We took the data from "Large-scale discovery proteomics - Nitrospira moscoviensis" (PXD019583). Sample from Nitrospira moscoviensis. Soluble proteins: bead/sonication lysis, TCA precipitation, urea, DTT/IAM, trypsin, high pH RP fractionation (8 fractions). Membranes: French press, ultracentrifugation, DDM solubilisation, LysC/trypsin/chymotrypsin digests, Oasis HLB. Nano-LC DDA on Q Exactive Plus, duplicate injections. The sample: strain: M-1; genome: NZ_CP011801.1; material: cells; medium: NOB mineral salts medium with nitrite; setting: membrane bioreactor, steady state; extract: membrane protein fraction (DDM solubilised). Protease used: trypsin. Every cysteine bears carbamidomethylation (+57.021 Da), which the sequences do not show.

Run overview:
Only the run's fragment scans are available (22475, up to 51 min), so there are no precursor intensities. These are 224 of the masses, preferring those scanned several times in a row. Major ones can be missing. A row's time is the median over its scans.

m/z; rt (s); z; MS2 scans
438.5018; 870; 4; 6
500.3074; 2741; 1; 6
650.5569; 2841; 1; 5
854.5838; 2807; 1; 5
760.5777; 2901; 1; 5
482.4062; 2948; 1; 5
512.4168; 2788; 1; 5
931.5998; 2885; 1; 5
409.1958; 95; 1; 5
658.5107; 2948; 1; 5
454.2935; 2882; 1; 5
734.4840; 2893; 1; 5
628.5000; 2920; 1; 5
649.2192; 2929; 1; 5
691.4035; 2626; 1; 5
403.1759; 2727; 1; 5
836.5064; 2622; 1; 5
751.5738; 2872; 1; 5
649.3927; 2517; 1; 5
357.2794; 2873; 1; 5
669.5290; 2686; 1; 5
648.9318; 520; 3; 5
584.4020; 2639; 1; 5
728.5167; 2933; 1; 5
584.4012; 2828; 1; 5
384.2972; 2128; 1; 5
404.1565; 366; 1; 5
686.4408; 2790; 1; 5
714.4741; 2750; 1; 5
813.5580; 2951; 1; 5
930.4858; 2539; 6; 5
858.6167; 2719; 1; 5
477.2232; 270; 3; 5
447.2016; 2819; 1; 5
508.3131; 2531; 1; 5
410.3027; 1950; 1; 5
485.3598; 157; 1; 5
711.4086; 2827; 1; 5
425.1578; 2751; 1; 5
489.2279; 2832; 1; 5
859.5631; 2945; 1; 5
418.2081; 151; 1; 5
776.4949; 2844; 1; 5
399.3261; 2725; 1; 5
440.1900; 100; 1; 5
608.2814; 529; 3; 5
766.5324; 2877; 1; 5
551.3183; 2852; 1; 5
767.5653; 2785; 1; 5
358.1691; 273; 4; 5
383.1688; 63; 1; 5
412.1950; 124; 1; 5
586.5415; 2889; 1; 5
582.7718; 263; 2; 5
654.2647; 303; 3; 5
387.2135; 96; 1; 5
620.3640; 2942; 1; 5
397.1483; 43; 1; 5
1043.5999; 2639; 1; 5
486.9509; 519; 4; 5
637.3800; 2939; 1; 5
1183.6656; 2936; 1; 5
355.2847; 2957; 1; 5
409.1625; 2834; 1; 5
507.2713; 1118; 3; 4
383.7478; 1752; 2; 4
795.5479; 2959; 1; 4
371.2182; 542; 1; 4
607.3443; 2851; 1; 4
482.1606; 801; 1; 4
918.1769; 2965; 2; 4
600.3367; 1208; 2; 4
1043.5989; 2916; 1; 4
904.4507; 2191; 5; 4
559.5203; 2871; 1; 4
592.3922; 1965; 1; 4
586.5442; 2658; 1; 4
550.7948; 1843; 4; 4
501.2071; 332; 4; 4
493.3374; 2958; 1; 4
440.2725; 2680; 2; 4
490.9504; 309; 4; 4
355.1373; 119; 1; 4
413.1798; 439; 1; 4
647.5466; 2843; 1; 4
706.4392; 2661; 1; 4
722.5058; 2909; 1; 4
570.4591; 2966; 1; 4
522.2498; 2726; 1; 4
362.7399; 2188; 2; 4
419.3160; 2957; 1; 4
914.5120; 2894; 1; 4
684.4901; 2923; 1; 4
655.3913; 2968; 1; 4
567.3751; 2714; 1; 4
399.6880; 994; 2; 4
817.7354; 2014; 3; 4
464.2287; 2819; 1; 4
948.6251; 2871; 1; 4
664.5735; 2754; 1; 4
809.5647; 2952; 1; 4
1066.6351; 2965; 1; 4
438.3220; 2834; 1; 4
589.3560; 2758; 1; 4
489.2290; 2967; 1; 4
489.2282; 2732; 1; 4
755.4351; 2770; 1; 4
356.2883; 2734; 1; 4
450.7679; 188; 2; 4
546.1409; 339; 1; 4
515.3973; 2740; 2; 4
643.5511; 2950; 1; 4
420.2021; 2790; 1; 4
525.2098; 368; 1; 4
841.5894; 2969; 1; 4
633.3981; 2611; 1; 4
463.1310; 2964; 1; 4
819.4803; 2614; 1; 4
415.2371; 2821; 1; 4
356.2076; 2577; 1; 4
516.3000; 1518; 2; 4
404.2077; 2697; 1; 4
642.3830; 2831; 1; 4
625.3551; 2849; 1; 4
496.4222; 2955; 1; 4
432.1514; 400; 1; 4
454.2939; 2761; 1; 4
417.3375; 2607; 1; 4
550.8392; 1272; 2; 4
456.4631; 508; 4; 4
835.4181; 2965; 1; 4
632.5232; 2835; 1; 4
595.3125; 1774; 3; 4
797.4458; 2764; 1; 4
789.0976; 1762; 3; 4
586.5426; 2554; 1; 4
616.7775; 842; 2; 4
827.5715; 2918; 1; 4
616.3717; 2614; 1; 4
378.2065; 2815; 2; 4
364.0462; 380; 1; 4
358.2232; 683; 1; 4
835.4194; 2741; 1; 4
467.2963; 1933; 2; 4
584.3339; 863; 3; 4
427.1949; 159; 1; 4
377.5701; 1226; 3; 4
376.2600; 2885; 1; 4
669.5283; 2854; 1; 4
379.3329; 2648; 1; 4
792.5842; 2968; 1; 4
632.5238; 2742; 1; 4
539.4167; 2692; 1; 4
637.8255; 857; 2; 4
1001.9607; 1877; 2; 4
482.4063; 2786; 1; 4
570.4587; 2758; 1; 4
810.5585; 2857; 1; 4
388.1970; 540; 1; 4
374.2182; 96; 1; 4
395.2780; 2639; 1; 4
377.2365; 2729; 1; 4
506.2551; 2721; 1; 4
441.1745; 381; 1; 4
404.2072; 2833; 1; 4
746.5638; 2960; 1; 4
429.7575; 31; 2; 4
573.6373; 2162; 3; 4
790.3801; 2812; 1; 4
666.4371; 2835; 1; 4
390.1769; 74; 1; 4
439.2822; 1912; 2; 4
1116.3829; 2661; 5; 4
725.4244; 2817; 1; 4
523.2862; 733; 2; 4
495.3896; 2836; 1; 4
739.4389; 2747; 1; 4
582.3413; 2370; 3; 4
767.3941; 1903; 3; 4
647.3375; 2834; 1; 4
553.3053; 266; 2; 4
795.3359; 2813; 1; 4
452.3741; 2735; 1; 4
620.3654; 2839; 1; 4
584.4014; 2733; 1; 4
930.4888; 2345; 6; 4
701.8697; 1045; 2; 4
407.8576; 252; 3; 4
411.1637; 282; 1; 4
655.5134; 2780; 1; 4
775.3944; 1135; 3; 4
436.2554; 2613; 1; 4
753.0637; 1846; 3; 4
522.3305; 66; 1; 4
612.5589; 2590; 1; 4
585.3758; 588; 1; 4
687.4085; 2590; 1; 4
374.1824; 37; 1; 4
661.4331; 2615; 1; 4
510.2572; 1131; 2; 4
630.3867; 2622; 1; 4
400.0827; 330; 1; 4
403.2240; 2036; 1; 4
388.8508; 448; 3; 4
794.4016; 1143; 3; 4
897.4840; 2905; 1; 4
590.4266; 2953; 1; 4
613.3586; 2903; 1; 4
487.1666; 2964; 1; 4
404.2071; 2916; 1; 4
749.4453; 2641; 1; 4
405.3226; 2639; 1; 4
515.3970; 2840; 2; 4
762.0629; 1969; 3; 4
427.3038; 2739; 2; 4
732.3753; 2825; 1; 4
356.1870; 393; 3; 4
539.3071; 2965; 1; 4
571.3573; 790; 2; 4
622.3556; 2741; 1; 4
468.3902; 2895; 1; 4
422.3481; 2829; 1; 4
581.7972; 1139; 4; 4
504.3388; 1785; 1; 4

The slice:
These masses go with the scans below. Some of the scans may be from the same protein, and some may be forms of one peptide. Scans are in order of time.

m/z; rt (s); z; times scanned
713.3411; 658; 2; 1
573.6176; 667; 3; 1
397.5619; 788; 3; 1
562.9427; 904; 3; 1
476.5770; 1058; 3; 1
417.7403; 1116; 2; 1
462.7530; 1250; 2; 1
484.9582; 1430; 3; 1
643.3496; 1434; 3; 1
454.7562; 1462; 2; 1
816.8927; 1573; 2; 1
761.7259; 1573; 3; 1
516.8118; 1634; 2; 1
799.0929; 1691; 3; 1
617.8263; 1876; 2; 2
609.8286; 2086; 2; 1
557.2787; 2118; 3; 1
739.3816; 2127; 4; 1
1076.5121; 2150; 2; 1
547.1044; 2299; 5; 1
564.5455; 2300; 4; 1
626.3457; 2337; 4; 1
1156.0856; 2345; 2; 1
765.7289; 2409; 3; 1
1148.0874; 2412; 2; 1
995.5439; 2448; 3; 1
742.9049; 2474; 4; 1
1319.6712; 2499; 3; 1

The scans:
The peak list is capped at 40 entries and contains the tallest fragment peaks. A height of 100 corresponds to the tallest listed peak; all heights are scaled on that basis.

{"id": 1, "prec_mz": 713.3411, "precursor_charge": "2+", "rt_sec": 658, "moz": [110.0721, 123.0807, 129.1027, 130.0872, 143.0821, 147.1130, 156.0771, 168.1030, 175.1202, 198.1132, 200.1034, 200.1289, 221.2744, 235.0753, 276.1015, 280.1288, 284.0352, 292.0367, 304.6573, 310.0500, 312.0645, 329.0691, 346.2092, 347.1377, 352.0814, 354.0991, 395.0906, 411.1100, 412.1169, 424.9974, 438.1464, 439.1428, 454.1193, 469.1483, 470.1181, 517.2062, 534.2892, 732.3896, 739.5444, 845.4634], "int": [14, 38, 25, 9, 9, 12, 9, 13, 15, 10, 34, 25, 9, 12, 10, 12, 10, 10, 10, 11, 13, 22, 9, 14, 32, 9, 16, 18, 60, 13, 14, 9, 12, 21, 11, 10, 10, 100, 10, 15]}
Likeliest peptide: AAGM[Oxidation]SM[Oxidation]IPTSTGAAK
How sure: 99%
From: Glyceraldehyde-3-phosphate dehydrogenase (gapA, A0A0K2G8Y1)
Fragment assignments: 147.1130: y1, 346.2092: y4, 534.2892: y6, 732.3896: y8, 143.0821: b2, 200.1034: b3, 347.1377: b4, 129.1027: y1-H2O, 130.0872: y1-NH3, 517.2062: b6-CH4SO, 276.1015: int AGM[Oxidation]

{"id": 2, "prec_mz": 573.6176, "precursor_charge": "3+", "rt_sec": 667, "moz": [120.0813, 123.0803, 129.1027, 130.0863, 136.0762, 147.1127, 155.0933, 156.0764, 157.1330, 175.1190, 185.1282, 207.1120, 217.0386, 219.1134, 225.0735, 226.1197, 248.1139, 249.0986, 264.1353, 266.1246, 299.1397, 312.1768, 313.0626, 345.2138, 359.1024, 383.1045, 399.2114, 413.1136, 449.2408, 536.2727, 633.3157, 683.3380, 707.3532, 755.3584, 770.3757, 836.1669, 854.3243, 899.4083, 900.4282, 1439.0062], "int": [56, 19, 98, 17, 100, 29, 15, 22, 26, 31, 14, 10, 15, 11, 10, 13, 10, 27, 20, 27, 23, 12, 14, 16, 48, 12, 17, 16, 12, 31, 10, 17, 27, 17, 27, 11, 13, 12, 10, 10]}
Likeliest peptide: LAQHQELESFSHRH
How sure: 99%
From: Zinc transporter ZitB (zitB, A0A0K2GFU5)
Fragment assignments: 156.0764: y1, 312.1768: y2, 449.2408: y3, 536.2727: y4, 683.3380: y5, 770.3757: y6, 899.4083: y7, 185.1282: b2, 707.3532: b6, 157.1330: a2, 120.0813: imm(F)

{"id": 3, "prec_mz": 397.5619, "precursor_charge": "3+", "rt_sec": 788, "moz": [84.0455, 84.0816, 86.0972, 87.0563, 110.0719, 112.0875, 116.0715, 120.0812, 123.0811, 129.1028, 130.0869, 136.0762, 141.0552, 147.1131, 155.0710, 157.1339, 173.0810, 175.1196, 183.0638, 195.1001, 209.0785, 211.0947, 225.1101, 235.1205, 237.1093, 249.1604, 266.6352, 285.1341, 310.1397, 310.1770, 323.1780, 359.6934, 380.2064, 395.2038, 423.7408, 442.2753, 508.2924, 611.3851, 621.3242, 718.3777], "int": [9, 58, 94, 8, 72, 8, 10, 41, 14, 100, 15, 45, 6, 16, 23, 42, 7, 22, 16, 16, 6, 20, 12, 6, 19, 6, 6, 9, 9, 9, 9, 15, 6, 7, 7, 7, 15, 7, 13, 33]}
Likeliest peptide: none found

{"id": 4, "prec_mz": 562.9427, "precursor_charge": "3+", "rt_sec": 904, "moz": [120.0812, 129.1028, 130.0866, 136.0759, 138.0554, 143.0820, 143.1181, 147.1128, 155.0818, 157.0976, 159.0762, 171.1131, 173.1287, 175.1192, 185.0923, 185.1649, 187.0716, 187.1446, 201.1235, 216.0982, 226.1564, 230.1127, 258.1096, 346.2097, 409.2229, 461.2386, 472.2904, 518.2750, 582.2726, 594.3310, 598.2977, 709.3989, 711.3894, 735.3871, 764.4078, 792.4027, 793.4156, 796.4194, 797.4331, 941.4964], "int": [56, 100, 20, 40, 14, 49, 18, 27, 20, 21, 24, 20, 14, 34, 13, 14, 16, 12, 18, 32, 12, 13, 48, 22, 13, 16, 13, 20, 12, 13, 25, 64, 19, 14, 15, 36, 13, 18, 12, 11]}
Likeliest peptide: AADAM[Oxidation]TGLTQLHDAQK
How sure: 90%
From: Molybdopterin molybdenumtransferase (moeA, A0A0K2GGH8)
Fragment assignments: 147.1128: y1, 346.2097: y3, 461.2386: y4, 598.2977: y5, 143.0820: b2, 258.1096: b3, 129.1028: y1-H2O, 130.0866: y1-NH3, 230.1127: a3

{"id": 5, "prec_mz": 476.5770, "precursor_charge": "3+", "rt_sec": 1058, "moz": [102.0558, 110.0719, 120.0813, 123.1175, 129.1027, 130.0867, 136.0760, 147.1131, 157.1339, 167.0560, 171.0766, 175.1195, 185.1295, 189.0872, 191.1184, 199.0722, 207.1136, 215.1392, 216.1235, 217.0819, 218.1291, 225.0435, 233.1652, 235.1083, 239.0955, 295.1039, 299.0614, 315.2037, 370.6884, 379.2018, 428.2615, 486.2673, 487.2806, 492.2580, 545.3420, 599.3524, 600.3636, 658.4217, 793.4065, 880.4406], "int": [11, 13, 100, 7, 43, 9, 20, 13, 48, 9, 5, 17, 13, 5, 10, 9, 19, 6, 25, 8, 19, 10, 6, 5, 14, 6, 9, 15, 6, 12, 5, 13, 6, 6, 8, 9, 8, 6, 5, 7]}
Likeliest peptide: ALESFSEIM[Oxidation]KEK
How sure: 90%
From: Uncharacterized protein (NITMOv2_2220, A0A0K2GCF0)
Fragment assignments: 147.1131: y1, 793.4065: y6, 880.4406: y7, 185.1295: b2, 129.1027: y1-H2O, 130.0867: y1-NH3, 157.1339: a2, 102.0558: imm(E), 120.0813: imm(F)

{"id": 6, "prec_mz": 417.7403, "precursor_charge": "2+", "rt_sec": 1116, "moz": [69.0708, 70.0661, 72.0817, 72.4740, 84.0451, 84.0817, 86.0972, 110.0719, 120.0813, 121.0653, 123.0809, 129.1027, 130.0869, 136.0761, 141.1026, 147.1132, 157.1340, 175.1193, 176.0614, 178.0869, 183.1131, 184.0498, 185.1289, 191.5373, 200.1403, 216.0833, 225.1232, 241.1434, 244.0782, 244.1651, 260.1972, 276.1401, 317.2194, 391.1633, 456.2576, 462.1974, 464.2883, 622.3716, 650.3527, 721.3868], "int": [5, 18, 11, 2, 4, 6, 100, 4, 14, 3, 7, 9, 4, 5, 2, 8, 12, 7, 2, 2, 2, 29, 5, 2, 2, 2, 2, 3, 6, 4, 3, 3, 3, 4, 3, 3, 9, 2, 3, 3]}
Likeliest peptide: IAADFGIK
How sure: 99%
From: Zinc transporter ZitB (zitB, A0A0K2GFU5)
Fragment assignments: 147.1132: y1, 260.1972: y2, 317.2194: y3, 464.2883: y4, 650.3527: y6, 721.3868: y7, 185.1289: b2, 129.1027: y1-H2O, 130.0869: y1-NH3, 157.1340: a2, 391.1633: int ADFG, 84.0817: imm(K-NH3), 86.0972: imm(L/I), 120.0813: imm(F)

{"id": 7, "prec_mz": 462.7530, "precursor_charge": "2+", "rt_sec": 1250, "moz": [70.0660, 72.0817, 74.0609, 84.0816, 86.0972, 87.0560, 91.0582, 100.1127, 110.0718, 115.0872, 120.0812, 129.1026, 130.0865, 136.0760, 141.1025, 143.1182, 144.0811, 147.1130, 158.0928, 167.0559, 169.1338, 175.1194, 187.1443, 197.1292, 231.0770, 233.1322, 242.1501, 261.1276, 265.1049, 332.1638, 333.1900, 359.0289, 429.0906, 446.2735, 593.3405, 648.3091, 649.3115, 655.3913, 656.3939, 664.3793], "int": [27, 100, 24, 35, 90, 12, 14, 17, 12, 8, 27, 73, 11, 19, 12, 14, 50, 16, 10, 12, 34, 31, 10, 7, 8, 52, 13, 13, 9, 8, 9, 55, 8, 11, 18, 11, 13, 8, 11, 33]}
Likeliest peptide: M[Oxidation]IAFLTGR
How sure: 99%
From: Holliday junction branch migration complex subunit RuvA (ruvA, A0A0K2G854)
Fragment assignments: 175.1194: y1, 333.1900: y3, 446.2735: y4, 593.3405: y5, 664.3793: y6, 261.1276: b2, 332.1638: b3, 158.0928: y1-NH3, 197.1292: b2-CH4SO, 233.1322: a2, 74.0609: imm(T), 86.0972: imm(L/I), 120.0812: imm(F)

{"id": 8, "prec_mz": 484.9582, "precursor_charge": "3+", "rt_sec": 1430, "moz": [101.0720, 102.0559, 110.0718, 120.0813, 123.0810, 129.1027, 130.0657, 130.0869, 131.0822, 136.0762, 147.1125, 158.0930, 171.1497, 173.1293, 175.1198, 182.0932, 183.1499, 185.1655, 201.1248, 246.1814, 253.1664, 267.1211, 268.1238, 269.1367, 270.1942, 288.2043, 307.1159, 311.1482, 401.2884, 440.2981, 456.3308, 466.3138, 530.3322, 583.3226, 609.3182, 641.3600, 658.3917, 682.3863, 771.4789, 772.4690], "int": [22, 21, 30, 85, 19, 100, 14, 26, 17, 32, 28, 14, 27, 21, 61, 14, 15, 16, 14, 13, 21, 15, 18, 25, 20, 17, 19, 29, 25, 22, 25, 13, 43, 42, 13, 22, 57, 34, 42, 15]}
Likeliest peptide: KSNGPVVLQELIR
How sure: 99%
From: Holliday junction branch migration complex subunit RuvA (ruvA, A0A0K2G854)
Fragment assignments: 175.1198: y1, 288.2043: y2, 401.2884: y3, 530.3322: y4, 658.3917: y5, 771.4789: y6, 583.3226: b6, 682.3863: b7, 158.0930: y1-NH3, 270.1942: y2-H2O, 641.3600: y5-NH3, 101.0720: imm(Q), 102.0559: imm(E)

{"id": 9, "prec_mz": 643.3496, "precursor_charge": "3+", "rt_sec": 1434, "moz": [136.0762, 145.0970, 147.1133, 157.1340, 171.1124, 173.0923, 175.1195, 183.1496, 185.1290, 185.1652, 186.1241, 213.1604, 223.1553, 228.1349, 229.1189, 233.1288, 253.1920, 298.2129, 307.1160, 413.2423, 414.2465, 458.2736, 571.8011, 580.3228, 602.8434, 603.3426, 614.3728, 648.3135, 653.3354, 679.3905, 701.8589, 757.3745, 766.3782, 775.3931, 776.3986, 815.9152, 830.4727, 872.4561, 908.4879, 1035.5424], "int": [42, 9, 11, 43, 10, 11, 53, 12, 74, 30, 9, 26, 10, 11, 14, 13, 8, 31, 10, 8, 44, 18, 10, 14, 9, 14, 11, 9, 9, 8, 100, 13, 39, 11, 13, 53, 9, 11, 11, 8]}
Likeliest peptide: LAIVEPYAEDGRGVPSVR
How sure: 99%
From: Ribosome hibernation promoting factor (NITMOv2_1239, A0A0K2GAN6)
Fragment assignments: 175.1195: y1, 458.2736: y4, 414.2465: y8 2+, 571.8011: y11 2+, 653.3354: y12 2+, 701.8589: y13 2+, 766.3782: y14 2+, 815.9152: y15 2+, 872.4561: y16 2+, 185.1290: b2, 298.2129: b3, 757.3745: y14-H2O 2+, 157.1340: a2, 185.1652: int IV-CO, 213.1604: int IV, 229.1189: int VE, 413.2423: int AIVE, 136.0762: imm(Y)

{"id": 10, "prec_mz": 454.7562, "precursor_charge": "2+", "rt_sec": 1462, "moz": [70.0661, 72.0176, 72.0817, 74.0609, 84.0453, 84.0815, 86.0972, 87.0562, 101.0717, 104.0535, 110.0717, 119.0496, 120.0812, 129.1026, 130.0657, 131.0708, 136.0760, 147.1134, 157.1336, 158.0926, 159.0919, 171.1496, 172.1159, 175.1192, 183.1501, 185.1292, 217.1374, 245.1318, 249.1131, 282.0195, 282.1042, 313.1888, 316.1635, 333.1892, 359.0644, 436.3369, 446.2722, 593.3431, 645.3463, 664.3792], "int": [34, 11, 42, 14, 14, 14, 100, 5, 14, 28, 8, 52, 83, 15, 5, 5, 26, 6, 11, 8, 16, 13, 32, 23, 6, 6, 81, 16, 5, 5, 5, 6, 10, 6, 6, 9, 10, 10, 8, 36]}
Against scan 7, the neutral mass is about 15.99 Da lighter. Recurring here: that scan's y1, y3, y4, y5 and y6. Shifted by that mass: that scan's b2 to 245.1318.
Likeliest peptide: MIAFLTGR
How sure: 99%
From: Holliday junction branch migration complex subunit RuvA (ruvA, A0A0K2G854)
Fragment assignments: 175.1192: y1, 333.1892: y3, 446.2722: y4, 593.3431: y5, 664.3792: y6, 245.1318: b2, 158.0926: y1-NH3, 217.1374: a2, 157.1336: int IA-CO, 185.1292: int IA, 74.0609: imm(T), 86.0972: imm(L/I), 104.0535: imm(M), 120.0812: imm(F)

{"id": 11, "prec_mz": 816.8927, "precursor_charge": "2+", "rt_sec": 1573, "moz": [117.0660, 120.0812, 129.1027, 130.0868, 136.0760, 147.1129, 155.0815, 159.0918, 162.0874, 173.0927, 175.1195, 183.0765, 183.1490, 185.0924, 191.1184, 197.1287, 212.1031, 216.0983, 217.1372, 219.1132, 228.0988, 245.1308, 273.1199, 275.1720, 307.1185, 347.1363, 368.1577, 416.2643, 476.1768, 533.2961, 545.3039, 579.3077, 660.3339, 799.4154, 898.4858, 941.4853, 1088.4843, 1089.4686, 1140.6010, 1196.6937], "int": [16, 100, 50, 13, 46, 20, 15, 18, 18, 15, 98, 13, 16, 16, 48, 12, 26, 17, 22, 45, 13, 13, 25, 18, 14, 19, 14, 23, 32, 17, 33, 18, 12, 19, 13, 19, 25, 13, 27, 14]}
Likeliest peptide: unidentified

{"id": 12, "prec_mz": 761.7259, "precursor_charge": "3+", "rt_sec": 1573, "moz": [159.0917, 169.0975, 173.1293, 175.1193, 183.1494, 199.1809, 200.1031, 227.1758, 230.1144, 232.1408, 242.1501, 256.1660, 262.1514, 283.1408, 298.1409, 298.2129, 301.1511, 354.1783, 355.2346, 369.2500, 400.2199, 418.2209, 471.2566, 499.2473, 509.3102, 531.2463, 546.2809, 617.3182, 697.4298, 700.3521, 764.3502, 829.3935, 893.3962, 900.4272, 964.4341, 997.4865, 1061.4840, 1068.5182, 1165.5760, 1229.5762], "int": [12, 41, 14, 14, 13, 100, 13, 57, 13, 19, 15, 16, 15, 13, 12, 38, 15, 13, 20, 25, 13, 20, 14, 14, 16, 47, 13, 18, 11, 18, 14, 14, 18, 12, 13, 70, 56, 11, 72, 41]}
Likeliest peptide: IIAAVSAAAQGTPAPAEM[Oxidation]AQWGR
How sure: 99%
From: Urate oxidase N-terminal domain-containing protein (NITMOv2_4065, A0A0K2GHX6)
Fragment assignments: 175.1193: y1, 232.1408: y2, 418.2209: y3, 546.2809: y4, 617.3182: y5, 764.3502: y6, 893.3962: y7, 964.4341: y8, 1061.4840: y9, 531.2463: y9 2+, 1229.5762: y11, 829.3935: y16 2+, 227.1758: b2, 298.2129: b3, 369.2500: b4, 697.4298: b8, 700.3521: y6-CH4SO, 997.4865: y9-CH4SO, 499.2473: y9-CH4SO 2+, 1068.5182: y10-CH4SO, 1165.5760: y11-CH4SO, 199.1809: a2, 169.0975: int PA, 200.1031: int AQ, 230.1144: int SAA, 242.1501: int AAV, 256.1660: int IAA, 298.1409: int PAE, 301.1511: int SAAA, 355.2346: int IAAV, 159.0917: imm(W)

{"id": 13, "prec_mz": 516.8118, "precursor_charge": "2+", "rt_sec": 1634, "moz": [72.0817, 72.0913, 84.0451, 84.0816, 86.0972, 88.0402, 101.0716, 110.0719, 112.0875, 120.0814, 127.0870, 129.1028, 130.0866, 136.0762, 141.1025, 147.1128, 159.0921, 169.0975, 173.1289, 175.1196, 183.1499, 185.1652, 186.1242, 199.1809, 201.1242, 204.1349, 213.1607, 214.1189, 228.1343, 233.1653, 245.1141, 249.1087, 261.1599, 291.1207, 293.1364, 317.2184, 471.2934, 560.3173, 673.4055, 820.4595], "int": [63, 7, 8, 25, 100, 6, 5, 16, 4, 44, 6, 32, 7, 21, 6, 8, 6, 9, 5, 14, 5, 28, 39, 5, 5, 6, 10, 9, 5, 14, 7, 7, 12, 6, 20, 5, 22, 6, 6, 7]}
Likeliest peptide: VLLENFGIK
How sure: 90%
From: Glyceraldehyde-3-phosphate dehydrogenase (gapA, A0A0K2G8Y1)
Fragment assignments: 147.1128: y1, 317.2184: y3, 820.4595: y7, 213.1607: b2, 129.1028: y1-H2O, 130.0866: y1-NH3, 185.1652: a2, 72.0817: imm(V), 84.0451: imm(E-H2O), 84.0816: imm(K-NH3), 86.0972: imm(L/I), 120.0814: imm(F)

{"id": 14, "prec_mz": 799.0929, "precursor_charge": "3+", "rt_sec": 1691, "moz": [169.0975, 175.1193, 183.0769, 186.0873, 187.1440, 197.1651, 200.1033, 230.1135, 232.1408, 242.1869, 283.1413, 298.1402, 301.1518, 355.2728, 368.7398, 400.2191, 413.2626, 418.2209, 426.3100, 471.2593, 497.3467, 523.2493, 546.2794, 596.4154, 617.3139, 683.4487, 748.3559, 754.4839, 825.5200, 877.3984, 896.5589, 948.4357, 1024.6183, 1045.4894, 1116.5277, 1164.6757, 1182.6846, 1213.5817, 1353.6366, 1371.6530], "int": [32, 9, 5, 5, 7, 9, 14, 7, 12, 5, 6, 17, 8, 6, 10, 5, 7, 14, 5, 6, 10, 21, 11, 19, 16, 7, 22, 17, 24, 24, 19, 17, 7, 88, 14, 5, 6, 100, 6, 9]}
Relative to scan 12, the neutral mass is about 112.10 Da heavier. Recurring here: scan 12's y1, y2, y3, y4 and y5.
Likeliest peptide: KIIAAVSAAAQGTPAPAEMAQWGR
How sure: 99%
From: Urate oxidase N-terminal domain-containing protein (NITMOv2_4065, A0A0K2GHX6)
Fragment assignments: 175.1193: y1, 232.1408: y2, 418.2209: y3, 546.2794: y4, 617.3139: y5, 748.3559: y6, 877.3984: y7, 948.4357: y8, 1045.4894: y9, 523.2493: y9 2+, 1116.5277: y10, 1213.5817: y11, 1371.6530: y13, 242.1869: b2, 355.2728: b3, 426.3100: b4, 497.3467: b5, 596.4154: b6, 683.4487: b7, 754.4839: b8, 825.5200: b9, 413.2626: b9 2+, 896.5589: b10, 1024.6183: b11, 1182.6846: b13, 1353.6366: y13-H2O, 368.7398: b8-H2O 2+, 1164.6757: b13-H2O, 169.0975: int PA, 186.0873: int QG, 200.1033: int AQ, 230.1135: int SAA, 298.1402: int PAE, 301.1518: int SAAA

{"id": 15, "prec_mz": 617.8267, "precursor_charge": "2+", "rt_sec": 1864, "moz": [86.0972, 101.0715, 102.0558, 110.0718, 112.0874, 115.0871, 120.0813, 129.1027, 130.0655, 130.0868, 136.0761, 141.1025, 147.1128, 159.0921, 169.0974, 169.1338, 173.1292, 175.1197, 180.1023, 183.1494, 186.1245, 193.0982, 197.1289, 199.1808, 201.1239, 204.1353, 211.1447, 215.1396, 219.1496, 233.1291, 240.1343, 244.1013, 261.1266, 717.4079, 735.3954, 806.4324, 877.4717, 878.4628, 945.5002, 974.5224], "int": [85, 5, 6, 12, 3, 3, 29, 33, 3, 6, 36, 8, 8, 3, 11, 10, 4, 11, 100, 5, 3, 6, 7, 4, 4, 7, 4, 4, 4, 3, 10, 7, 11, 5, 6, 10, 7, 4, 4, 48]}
Likeliest peptide: LM[Oxidation]PAALNWFR
How sure: 99%
From: Urate oxidase N-terminal domain-containing protein (NITMOv2_4065, A0A0K2GHX6)
Fragment assignments: 175.1197: y1, 735.3954: y5, 806.4324: y6, 877.4717: y7, 974.5224: y8, 261.1266: b2, 197.1289: b2-CH4SO, 233.1291: a2, 240.1343: int PAA, 86.0972: imm(L/I), 112.0874: imm(R-NH3), 120.0813: imm(F), 159.0921: imm(W)

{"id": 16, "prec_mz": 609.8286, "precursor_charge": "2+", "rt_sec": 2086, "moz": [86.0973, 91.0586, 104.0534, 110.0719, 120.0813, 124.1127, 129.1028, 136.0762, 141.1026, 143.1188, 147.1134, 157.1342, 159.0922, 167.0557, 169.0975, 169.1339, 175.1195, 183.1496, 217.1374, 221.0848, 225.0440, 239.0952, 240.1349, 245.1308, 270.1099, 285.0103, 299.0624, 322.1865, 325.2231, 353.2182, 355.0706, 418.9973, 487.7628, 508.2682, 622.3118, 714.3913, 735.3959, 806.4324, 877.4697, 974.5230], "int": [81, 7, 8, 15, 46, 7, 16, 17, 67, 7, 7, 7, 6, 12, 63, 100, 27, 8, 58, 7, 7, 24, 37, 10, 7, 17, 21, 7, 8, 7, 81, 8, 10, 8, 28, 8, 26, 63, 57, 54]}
Against scan 15, the neutral mass is about 16.00 Da lighter. Shared peaks include scan 15's y1, y5, y6, y7 and y8. Shifted by that mass: scan 15's b2 to 245.1308.
Likeliest peptide: LMPAALNWFR
How sure: 99%
From: Urate oxidase N-terminal domain-containing protein (NITMOv2_4065, A0A0K2GHX6)
Fragment assignments: 175.1195: y1, 322.1865: y2, 508.2682: y3, 622.3118: y4, 735.3959: y5, 806.4324: y6, 877.4697: y7, 974.5230: y8, 487.7628: y8 2+, 245.1308: b2, 217.1374: a2, 141.1026: int PA-CO, 169.0975: int PA, 240.1349: int PAA, 353.2182: int PAAL, 86.0973: imm(L/I), 104.0534: imm(M), 120.0813: imm(F), 159.0922: imm(W)

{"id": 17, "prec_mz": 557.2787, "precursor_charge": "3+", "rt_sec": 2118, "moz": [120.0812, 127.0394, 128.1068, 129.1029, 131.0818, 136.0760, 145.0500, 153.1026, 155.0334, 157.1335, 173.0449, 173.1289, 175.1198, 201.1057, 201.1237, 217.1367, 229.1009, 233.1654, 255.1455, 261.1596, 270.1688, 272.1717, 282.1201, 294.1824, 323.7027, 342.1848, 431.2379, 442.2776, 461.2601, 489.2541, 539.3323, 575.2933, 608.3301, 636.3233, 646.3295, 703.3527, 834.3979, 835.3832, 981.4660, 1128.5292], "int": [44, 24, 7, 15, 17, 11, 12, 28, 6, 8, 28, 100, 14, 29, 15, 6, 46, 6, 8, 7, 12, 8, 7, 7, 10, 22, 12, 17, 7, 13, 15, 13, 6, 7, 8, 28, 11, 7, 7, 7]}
Likeliest peptide: SIPMLFFMGAGSHFK
How sure: 99%
From: Urate oxidase N-terminal domain-containing protein (NITMOv2_4065, A0A0K2GHX6)
Fragment assignments: 294.1824: y2, 431.2379: y3, 575.2933: y5, 646.3295: y6, 703.3527: y7, 834.3979: y8, 981.4660: y9, 1128.5292: y10, 201.1237: b2, 129.1029: y1-H2O, 173.1289: a2, 282.1201: int GSH, 342.1848: int IPM, 489.2541: int PMLF, 636.3233: int PMLFF, 120.0812: imm(F)

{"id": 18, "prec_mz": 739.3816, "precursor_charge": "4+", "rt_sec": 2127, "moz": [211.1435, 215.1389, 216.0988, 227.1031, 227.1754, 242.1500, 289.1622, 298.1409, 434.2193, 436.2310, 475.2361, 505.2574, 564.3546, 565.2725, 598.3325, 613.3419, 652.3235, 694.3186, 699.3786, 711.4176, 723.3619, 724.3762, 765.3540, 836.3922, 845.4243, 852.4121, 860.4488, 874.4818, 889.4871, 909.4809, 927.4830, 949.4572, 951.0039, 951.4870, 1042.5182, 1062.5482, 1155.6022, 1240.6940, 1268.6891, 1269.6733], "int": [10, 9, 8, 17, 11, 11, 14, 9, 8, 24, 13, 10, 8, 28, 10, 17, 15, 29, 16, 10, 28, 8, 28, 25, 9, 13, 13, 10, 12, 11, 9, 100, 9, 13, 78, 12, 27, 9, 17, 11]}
Likeliest peptide: LILSHFYPLAERYDVTAQAAEEFGGR via the M+1 peak
How sure: 90%
From: Putative Ribonuclease Z (NITMOv2_0470, A0A0K2G7H4)
Fragment assignments: 289.1622: y3, 436.2310: y4, 565.2725: y5, 694.3186: y6, 765.3540: y7, 836.3922: y8, 227.1754: b2, 564.3546: b5, 711.4176: b6, 874.4818: b7, 909.4809: b15 2+, 951.0039: b16-H2O 2+, 951.4870: b16-NH3 2+

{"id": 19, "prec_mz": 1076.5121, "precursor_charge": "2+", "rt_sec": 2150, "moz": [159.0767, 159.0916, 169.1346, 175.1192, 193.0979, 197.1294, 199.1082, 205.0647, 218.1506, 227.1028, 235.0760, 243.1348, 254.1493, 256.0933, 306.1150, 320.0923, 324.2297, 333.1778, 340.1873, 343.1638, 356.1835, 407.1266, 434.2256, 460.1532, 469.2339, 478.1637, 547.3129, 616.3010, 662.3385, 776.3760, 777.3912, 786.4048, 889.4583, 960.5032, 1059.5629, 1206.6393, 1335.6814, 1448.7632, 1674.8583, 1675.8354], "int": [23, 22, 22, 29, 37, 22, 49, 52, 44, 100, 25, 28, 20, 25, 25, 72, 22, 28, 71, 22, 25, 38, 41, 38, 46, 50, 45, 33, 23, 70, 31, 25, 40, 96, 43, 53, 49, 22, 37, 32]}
Likeliest peptide: ASM[Oxidation]GDPELEFVAINDLTDAK
How sure: 99%
From: Glyceraldehyde-3-phosphate dehydrogenase (gapA, A0A0K2G8Y1)
Fragment assignments: 218.1506: y2, 333.1778: y3, 434.2256: y4, 547.3129: y5, 662.3385: y6, 776.3760: y7, 889.4583: y8, 960.5032: y9, 1059.5629: y10, 1206.6393: y11, 1335.6814: y12, 1448.7632: y13, 1674.8583: y15, 159.0767: b2, 306.1150: b3, 478.1637: b5, 460.1532: b5-H2O, 199.1082: int PE-CO, 205.0647: int M[Oxidation]G, 227.1028: int PE, 235.0760: int SM[Oxidation], 243.1348: int EL, 320.0923: int M[Oxidation]GD, 340.1873: int PEL, 343.1638: int IND, 407.1266: int SM[Oxidation]GD, 469.2339: int PELE, 616.3010: int PELEF

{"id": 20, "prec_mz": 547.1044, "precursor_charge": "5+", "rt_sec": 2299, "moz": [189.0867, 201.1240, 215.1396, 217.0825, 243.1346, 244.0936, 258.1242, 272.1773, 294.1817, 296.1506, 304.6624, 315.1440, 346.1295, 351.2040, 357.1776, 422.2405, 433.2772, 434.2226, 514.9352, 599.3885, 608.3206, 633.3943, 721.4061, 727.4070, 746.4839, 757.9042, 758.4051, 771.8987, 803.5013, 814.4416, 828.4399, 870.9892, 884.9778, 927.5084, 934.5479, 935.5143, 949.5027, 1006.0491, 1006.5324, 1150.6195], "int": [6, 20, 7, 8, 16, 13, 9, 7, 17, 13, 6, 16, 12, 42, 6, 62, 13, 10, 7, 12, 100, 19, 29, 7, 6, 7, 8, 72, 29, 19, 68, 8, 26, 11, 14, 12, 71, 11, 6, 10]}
Likeliest peptide: TKRPESLTSREQEILELIWAGFK
How sure: 90%
From: Transcriptional regulator, LuxR family (NITMOv2_4457, A0A0K2GIR6)
Fragment assignments: 294.1817: y2, 351.2040: y3, 422.2405: y4, 608.3206: y5, 304.6624: y5 2+, 721.4061: y6, 771.8987: b13 2+, 514.9352: b13 3+, 828.4399: b14 2+, 884.9778: b15 2+, 949.5027: b16 2+, 1006.0491: b17 2+, 296.1506: y5-NH3 2+, 189.0867: int TS, 201.1240: int SL, 215.1396: int LT, 217.0825: int ES, 243.1346: int EI, 258.1242: int WA, 315.1440: int WAG

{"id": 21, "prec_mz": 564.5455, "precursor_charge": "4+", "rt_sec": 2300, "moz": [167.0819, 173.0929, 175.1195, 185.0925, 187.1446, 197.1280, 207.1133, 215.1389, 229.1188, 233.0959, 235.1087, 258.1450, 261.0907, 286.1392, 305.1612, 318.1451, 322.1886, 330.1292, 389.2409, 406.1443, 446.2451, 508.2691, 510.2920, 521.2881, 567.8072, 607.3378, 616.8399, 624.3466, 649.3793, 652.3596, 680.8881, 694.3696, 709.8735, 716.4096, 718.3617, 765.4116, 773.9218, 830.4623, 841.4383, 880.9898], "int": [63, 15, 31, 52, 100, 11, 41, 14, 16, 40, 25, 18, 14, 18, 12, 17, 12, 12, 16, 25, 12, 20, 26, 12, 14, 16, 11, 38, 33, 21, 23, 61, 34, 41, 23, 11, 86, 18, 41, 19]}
Likeliest peptide: EMYATIDALIDRVDAQFRK
How sure: 99%
From: Ribosome hibernation promoting factor (NITMOv2_1239, A0A0K2GAN6)
Fragment assignments: 649.3793: y5, 510.2920: y8 2+, 567.8072: y9 2+, 624.3466: y10 2+, 680.8881: y11 2+, 716.4096: y12 2+, 773.9218: y13 2+, 830.4623: y14 2+, 880.9898: y15 2+, 261.0907: b2, 765.4116: y13-NH3 2+, 406.1443: b3-H2O, 233.0959: a2, 286.1392: int VDA

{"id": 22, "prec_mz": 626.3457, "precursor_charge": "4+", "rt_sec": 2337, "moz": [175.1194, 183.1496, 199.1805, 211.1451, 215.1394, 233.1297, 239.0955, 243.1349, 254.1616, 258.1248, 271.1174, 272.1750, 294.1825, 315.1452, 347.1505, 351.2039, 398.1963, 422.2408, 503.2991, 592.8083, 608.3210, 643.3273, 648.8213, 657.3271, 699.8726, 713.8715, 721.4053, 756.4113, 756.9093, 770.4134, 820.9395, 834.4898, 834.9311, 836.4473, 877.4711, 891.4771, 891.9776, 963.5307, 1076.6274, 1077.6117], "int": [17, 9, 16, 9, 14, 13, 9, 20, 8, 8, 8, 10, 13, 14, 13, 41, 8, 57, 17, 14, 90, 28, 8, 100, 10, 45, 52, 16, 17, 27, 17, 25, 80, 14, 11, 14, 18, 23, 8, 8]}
Against scan 20, this peptide measures about 229.13 Da lighter. Recurring here: that scan's y2, y3, y4, y5 and y6. Shifted by that mass, divided by the ion's charge: scan 20's b13 2+ to 657.3271 (b11 2+ here), b14 2+ to 713.8715 (b12 2+ here), b15 2+ to 770.4134 (b13 2+ here), b16 2+ to 834.9311 (b14 2+ here), b17 2+ to 891.4771 (b15 2+ here).
Likeliest peptide: RPESLTSREQEILELIWAGFK
How sure: 90%
From: Transcriptional regulator, LuxR family (NITMOv2_4457, A0A0K2GIR6)
Fragment assignments: 294.1825: y2, 351.2039: y3, 422.2408: y4, 608.3210: y5, 721.4053: y6, 834.4898: y7, 963.5307: y8, 254.1616: b2, 592.8083: b10 2+, 657.3271: b11 2+, 713.8715: b12 2+, 770.4134: b13 2+, 834.9311: b14 2+, 891.4771: b15 2+, 648.8213: b11-NH3 2+, 215.1394: int LT, 243.1349: int EI, 258.1248: int WA, 315.1452: int WAG, 891.9776: b15 2+ M+1

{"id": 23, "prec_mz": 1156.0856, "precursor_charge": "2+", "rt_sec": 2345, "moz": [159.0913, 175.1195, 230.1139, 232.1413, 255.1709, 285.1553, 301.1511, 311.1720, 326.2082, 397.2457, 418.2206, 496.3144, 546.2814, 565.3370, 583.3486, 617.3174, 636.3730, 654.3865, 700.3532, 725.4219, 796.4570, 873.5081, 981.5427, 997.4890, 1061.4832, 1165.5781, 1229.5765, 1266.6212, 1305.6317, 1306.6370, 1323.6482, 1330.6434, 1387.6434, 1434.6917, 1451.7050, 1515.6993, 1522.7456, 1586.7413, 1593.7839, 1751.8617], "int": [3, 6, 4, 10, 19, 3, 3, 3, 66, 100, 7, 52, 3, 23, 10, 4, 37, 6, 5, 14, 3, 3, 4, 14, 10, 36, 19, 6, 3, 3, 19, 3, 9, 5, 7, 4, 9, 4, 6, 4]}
Compared with scan 12, this peptide measures about 28.00 Da heavier. The peaks in common include that scan's y1, y2, y3, y4, y5, y9 and y11. Shifted by that mass: that scan's b2 to 255.1709, b3 to 326.2082, b4 to 397.2457, b8 to 725.4219.
Likeliest peptide: [Formyl]-IIAAVSAAAQGTPAPAEM[Oxidation]AQWGR
How sure: 90%
From: Urate oxidase N-terminal domain-containing protein (NITMOv2_4065, A0A0K2GHX6)
Fragment assignments: 175.1195: y1, 232.1413: y2, 418.2206: y3, 546.2814: y4, 617.3174: y5, 1061.4832: y9, 1229.5765: y11, 1387.6434: y13, 1515.6993: y14, 1586.7413: y15, 255.1709: b2, 326.2082: b3, 397.2457: b4, 496.3144: b5, 583.3486: b6, 654.3865: b7, 725.4219: b8, 796.4570: b9, 981.5427: b11, 700.3532: y6-CH4SO, 997.4890: y9-CH4SO, 1165.5781: y11-CH4SO, 1266.6212: y12-CH4SO, 1323.6482: y13-CH4SO, 1451.7050: y14-CH4SO, 1522.7456: y15-CH4SO, 1593.7839: y16-CH4SO, 1751.8617: y18-CH4SO, 565.3370: b6-H2O, 636.3730: b7-H2O, 230.1139: int SAA, 301.1511: int SAAA, 159.0913: imm(W)

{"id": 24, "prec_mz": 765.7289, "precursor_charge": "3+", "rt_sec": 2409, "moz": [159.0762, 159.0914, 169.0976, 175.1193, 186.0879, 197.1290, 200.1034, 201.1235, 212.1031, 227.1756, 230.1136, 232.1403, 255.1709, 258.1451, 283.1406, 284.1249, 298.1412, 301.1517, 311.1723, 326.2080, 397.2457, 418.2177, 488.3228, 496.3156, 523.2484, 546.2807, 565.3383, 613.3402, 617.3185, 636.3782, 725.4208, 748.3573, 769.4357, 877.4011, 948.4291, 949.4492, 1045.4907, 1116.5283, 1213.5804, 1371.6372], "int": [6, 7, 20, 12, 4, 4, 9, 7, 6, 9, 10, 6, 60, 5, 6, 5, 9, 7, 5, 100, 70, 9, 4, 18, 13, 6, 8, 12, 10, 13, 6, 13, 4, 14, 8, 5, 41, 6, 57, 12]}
Compared with scan 23, this peptide measures about 15.99 Da lighter. Recurring here: that scan's b4, b5, b8, y1, y2, y3, y4 and y5. Shifted by that mass: scan 23's y9 to 1045.4907, y11 to 1213.5804.
Likeliest peptide: [Formyl]-IIAAVSAAAQGTPAPAEMAQWGR
How sure: 90%
From: Urate oxidase N-terminal domain-containing protein (NITMOv2_4065, A0A0K2GHX6)
Fragment assignments: 175.1193: y1, 232.1403: y2, 418.2177: y3, 546.2807: y4, 617.3185: y5, 748.3573: y6, 877.4011: y7, 948.4291: y8, 1045.4907: y9, 523.2484: y9 2+, 1116.5283: y10, 1213.5804: y11, 255.1709: b2, 326.2080: b3, 397.2457: b4, 496.3156: b5, 725.4208: b8, 565.3383: b6-H2O, 636.3782: b7-H2O, 227.1756: a2, 159.0762: int SA, 169.0976: int PA, 186.0879: int QG, 200.1034: int AQ, 212.1031: int SAA-H2O, 230.1136: int SAA, 258.1451: int AVS, 298.1412: int PAE, 301.1517: int SAAA, 159.0914: imm(W)

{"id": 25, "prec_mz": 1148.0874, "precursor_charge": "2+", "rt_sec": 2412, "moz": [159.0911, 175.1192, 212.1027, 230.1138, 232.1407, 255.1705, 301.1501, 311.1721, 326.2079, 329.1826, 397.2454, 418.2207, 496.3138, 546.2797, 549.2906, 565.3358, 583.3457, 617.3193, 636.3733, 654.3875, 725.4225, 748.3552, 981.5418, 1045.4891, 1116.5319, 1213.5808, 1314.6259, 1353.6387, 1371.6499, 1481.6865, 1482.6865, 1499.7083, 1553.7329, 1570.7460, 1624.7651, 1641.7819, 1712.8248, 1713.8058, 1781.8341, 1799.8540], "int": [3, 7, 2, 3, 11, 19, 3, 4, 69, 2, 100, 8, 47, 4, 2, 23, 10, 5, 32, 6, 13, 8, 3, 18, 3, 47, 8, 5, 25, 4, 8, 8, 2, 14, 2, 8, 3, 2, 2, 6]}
Same neutral mass as scan 24, in a different charge state and at about the same time. Recurring here: that scan's y2, y3, y4, y5, y6, y9, y10 and y11.
Likeliest peptide: [Formyl]-IIAAVSAAAQGTPAPAEMAQWGR
How sure: 90%
From: Urate oxidase N-terminal domain-containing protein (NITMOv2_4065, A0A0K2GHX6)
Fragment assignments: 175.1192: y1, 232.1407: y2, 418.2207: y3, 546.2797: y4, 617.3193: y5, 748.3552: y6, 1045.4891: y9, 1116.5319: y10, 1213.5808: y11, 1314.6259: y12, 1371.6499: y13, 1499.7083: y14, 1570.7460: y15, 1641.7819: y16, 1712.8248: y17, 1799.8540: y18, 255.1705: b2, 326.2079: b3, 397.2454: b4, 496.3138: b5, 583.3457: b6, 654.3875: b7, 725.4225: b8, 981.5418: b11, 1353.6387: y13-H2O, 1481.6865: y14-H2O, 1482.6865: y14-NH3, 1553.7329: y15-NH3, 1624.7651: y16-NH3, 1781.8341: y18-H2O, 565.3358: b6-H2O, 636.3733: b7-H2O, 212.1027: int SAA-H2O, 230.1138: int SAA, 301.1501: int SAAA, 329.1826: int AAVS, 159.0911: imm(W)

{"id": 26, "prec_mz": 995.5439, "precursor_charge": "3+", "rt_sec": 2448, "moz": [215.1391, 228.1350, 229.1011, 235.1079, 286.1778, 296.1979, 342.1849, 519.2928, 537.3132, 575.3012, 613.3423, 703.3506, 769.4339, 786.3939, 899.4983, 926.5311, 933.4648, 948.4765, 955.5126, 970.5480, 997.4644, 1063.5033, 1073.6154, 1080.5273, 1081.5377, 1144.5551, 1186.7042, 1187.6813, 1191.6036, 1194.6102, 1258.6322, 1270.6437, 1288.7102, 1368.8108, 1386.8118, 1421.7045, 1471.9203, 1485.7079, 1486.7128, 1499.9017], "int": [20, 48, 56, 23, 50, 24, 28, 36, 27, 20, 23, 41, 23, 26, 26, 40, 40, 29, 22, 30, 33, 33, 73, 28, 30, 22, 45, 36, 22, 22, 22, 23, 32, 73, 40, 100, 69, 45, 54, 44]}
Likeliest peptide: TALLASRVNFLLSIPMLFFM[Oxidation]GAGSHFK
How sure: 85%
Other candidates: TALLASRVNFLLSIPM[Oxidation]LFFMGAGSHFK 5%
Same sequence; the site is what is uncertain.
From: Urate oxidase N-terminal domain-containing protein (NITMOv2_4065, A0A0K2GHX6)
Fragment assignments, assuming the first: 575.3012: y5, 703.3506: y7, 997.4644: y9, 1485.7079: y13, 286.1778: b3, 926.5311: b9, 1073.6154: b10, 537.3132: b10 2+, 1186.7042: b11, 1386.8118: b13, 1499.9017: b14, 786.3939: y8-CH4SO, 933.4648: y9-CH4SO, 1080.5273: y10-CH4SO, 1421.7045: y13-CH4SO, 1368.8108: b13-H2O, 342.1849: int IPM, 1081.5377: y10-CH4SO M+1, 1486.7128: y13 M+1

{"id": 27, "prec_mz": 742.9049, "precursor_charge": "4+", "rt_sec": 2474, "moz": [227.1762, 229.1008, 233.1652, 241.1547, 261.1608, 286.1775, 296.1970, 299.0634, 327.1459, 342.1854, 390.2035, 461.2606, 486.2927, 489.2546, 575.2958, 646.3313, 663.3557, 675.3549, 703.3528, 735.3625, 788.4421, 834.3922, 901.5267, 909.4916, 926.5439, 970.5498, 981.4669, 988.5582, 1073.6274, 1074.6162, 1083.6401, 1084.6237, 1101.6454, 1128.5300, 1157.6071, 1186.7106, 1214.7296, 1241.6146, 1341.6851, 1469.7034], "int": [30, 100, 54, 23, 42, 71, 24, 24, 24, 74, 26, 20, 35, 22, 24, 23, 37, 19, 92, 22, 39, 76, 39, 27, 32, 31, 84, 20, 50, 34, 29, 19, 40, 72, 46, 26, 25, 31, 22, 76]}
Compared with scan 26, the neutral mass is about 16.02 Da lighter. Shared peaks include scan 26's b3, b9, b10, b11, y5 and y7. Shifted by that mass: scan 26's y9 to 981.4669, y13 to 1469.7034.
Likeliest peptide: TALLASRVNFLLSIPMLFFMGAGSHFK
How sure: 90%
From: Urate oxidase N-terminal domain-containing protein (NITMOv2_4065, A0A0K2GHX6)
Fragment assignments: 575.2958: y5, 646.3313: y6, 703.3528: y7, 834.3922: y8, 981.4669: y9, 1128.5300: y10, 1241.6146: y11, 1469.7034: y13, 735.3625: y13 2+, 286.1775: b3, 926.5439: b9, 1073.6274: b10, 1186.7106: b11, 227.1762: int LL, 229.1008: int PM, 233.1652: int FL-CO, 261.1608: int FL, 342.1854: int IPM, 489.2546: int PMLF

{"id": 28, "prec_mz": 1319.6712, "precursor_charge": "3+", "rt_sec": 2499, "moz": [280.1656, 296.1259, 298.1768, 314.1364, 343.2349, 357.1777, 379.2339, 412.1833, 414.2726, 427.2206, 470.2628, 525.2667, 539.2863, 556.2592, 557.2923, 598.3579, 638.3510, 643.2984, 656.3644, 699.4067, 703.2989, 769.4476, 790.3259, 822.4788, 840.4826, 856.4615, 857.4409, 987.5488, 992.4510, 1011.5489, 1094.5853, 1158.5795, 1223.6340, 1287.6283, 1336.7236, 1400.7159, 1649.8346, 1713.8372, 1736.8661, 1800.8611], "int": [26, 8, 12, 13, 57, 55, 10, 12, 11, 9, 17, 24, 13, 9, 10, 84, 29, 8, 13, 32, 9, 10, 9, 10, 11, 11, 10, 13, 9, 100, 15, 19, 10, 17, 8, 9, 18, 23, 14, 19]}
Likeliest peptide: NEILSVIAFLQQMSGEPISVSPSELEM[Oxidation]PSQTPSAPVK
How sure: 90%
From: Putative Cytochrome c (NITMOv2_0738, A0A0K2G8I9)
Fragment assignments: 343.2349: y3, 414.2726: y4, 598.3579: y6, 699.4067: y7, 1011.5489: y10, 1158.5795: y11, 1287.6283: y12, 1400.7159: y13, 1713.8372: y16, 1800.8611: y17, 357.1777: b3, 470.2628: b4, 557.2923: b5, 656.3644: b6, 769.4476: b7, 840.4826: b8, 987.5488: b9, 1094.5853: y11-CH4SO, 1223.6340: y12-CH4SO, 1649.8346: y16-CH4SO, 1736.8661: y17-CH4SO, 539.2863: b5-H2O, 638.3510: b6-H2O, 822.4788: b8-H2O, 280.1656: int PIS-H2O, 296.1259: int PSE-H2O, 298.1768: int PIS, 314.1364: int PSE, 427.2206: int EPIS, 556.2592: int PSELE, 703.2989: int PSELEM[Oxidation]

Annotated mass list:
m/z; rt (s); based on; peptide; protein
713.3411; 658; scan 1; AAGM[Oxidation]SM[Oxidation]IPTSTGAAK; gapA
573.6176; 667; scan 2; LAQHQELESFSHRH; zitB
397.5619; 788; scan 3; unassigned; -
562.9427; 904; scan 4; AADAM[Oxidation]TGLTQLHDAQK; moeA
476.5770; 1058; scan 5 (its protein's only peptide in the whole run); ALESFSEIM[Oxidation]KEK; Uncharacterized protein (A0A0K2GCF0) (rests on one peptide)
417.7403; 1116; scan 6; IAADFGIK; zitB
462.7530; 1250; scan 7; M[Oxidation]IAFLTGR; ruvA
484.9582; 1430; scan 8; KSNGPVVLQELIR; ruvA
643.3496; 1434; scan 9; LAIVEPYAEDGRGVPSVR; Ribosome hibernation promoting factor (A0A0K2GAN6)
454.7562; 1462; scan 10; MIAFLTGR; ruvA
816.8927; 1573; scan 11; unassigned; -
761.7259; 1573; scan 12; IIAAVSAAAQGTPAPAEM[Oxidation]AQWGR; Urate oxidase N-terminal domain-containing protein (A0A0K2GHX6)
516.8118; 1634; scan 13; VLLENFGIK; gapA
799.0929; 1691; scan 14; KIIAAVSAAAQGTPAPAEMAQWGR; Urate oxidase N-terminal domain-containing protein (A0A0K2GHX6)
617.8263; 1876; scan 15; LM[Oxidation]PAALNWFR; Urate oxidase N-terminal domain-containing protein (A0A0K2GHX6)
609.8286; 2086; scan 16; LMPAALNWFR; Urate oxidase N-terminal domain-containing protein (A0A0K2GHX6)
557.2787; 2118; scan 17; SIPMLFFMGAGSHFK; Urate oxidase N-terminal domain-containing protein (A0A0K2GHX6)
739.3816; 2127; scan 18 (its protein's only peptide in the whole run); LILSHFYPLAERYDVTAQAAEEFGGR via the M+1 peak; Putative Ribonuclease Z (A0A0K2G7H4) (rests on one peptide)
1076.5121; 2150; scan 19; ASM[Oxidation]GDPELEFVAINDLTDAK; gapA
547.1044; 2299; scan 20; TKRPESLTSREQEILELIWAGFK; Transcriptional regulator, LuxR family (A0A0K2GIR6)
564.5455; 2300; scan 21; EMYATIDALIDRVDAQFRK; Ribosome hibernation promoting factor (A0A0K2GAN6)
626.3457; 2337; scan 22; RPESLTSREQEILELIWAGFK; Transcriptional regulator, LuxR family (A0A0K2GIR6)
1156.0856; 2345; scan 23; [Formyl]-IIAAVSAAAQGTPAPAEM[Oxidation]AQWGR; Urate oxidase N-terminal domain-containing protein (A0A0K2GHX6)
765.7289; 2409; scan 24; [Formyl]-IIAAVSAAAQGTPAPAEMAQWGR; Urate oxidase N-terminal domain-containing protein (A0A0K2GHX6)
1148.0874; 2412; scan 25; [Formyl]-IIAAVSAAAQGTPAPAEMAQWGR; Urate oxidase N-terminal domain-containing protein (A0A0K2GHX6)
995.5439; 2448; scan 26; TALLASRVNFLLSIPMLFFM[Oxidation]GAGSHFK (site uncertain); Urate oxidase N-terminal domain-containing protein (A0A0K2GHX6)
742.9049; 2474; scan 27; TALLASRVNFLLSIPMLFFMGAGSHFK; Urate oxidase N-terminal domain-containing protein (A0A0K2GHX6)
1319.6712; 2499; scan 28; NEILSVIAFLQQMSGEPISVSPSELEM[Oxidation]PSQTPSAPVK; Putative Cytochrome c (A0A0K2G8I9)

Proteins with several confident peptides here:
- Scans 1, 13 and 19: 3 peptides of Glyceraldehyde-3-phosphate dehydrogenase (gapA, A0A0K2G8Y1). These scans cover residues 20-39, 163-171 and 200-214 of its 337 residues.
- Scans 2 and 6: 2 peptides of Zinc transporter ZitB (zitB, A0A0K2GFU5). These scans cover residues 270-277 and 300-313 of its 313 residues.
- Scans 7, 8 and 10: 2 peptides of Holliday junction branch migration complex subunit RuvA (ruvA, A0A0K2G854). These scans cover residues 1-8 and 181-193 of its 202 residues.
- Scans 9 and 21: 2 peptides of Ribosome hibernation promoting factor (NITMOv2_1239, A0A0K2GAN6). These scans cover residues 69-87 and 169-186 of its 186 residues.
- Scans 12, 14, 15, 16, 17, 23, 24, 25, 26 and 27: 5 peptides of Urate oxidase N-terminal domain-containing protein (NITMOv2_4065, A0A0K2GHX6). These scans cover residues 84-93 and 145-195 of its 195 residues.
- Scans 20 and 22: 2 peptides of Transcriptional regulator, LuxR family (NITMOv2_4457, A0A0K2GIR6). These scans cover residues 23-45 of its 92 residues.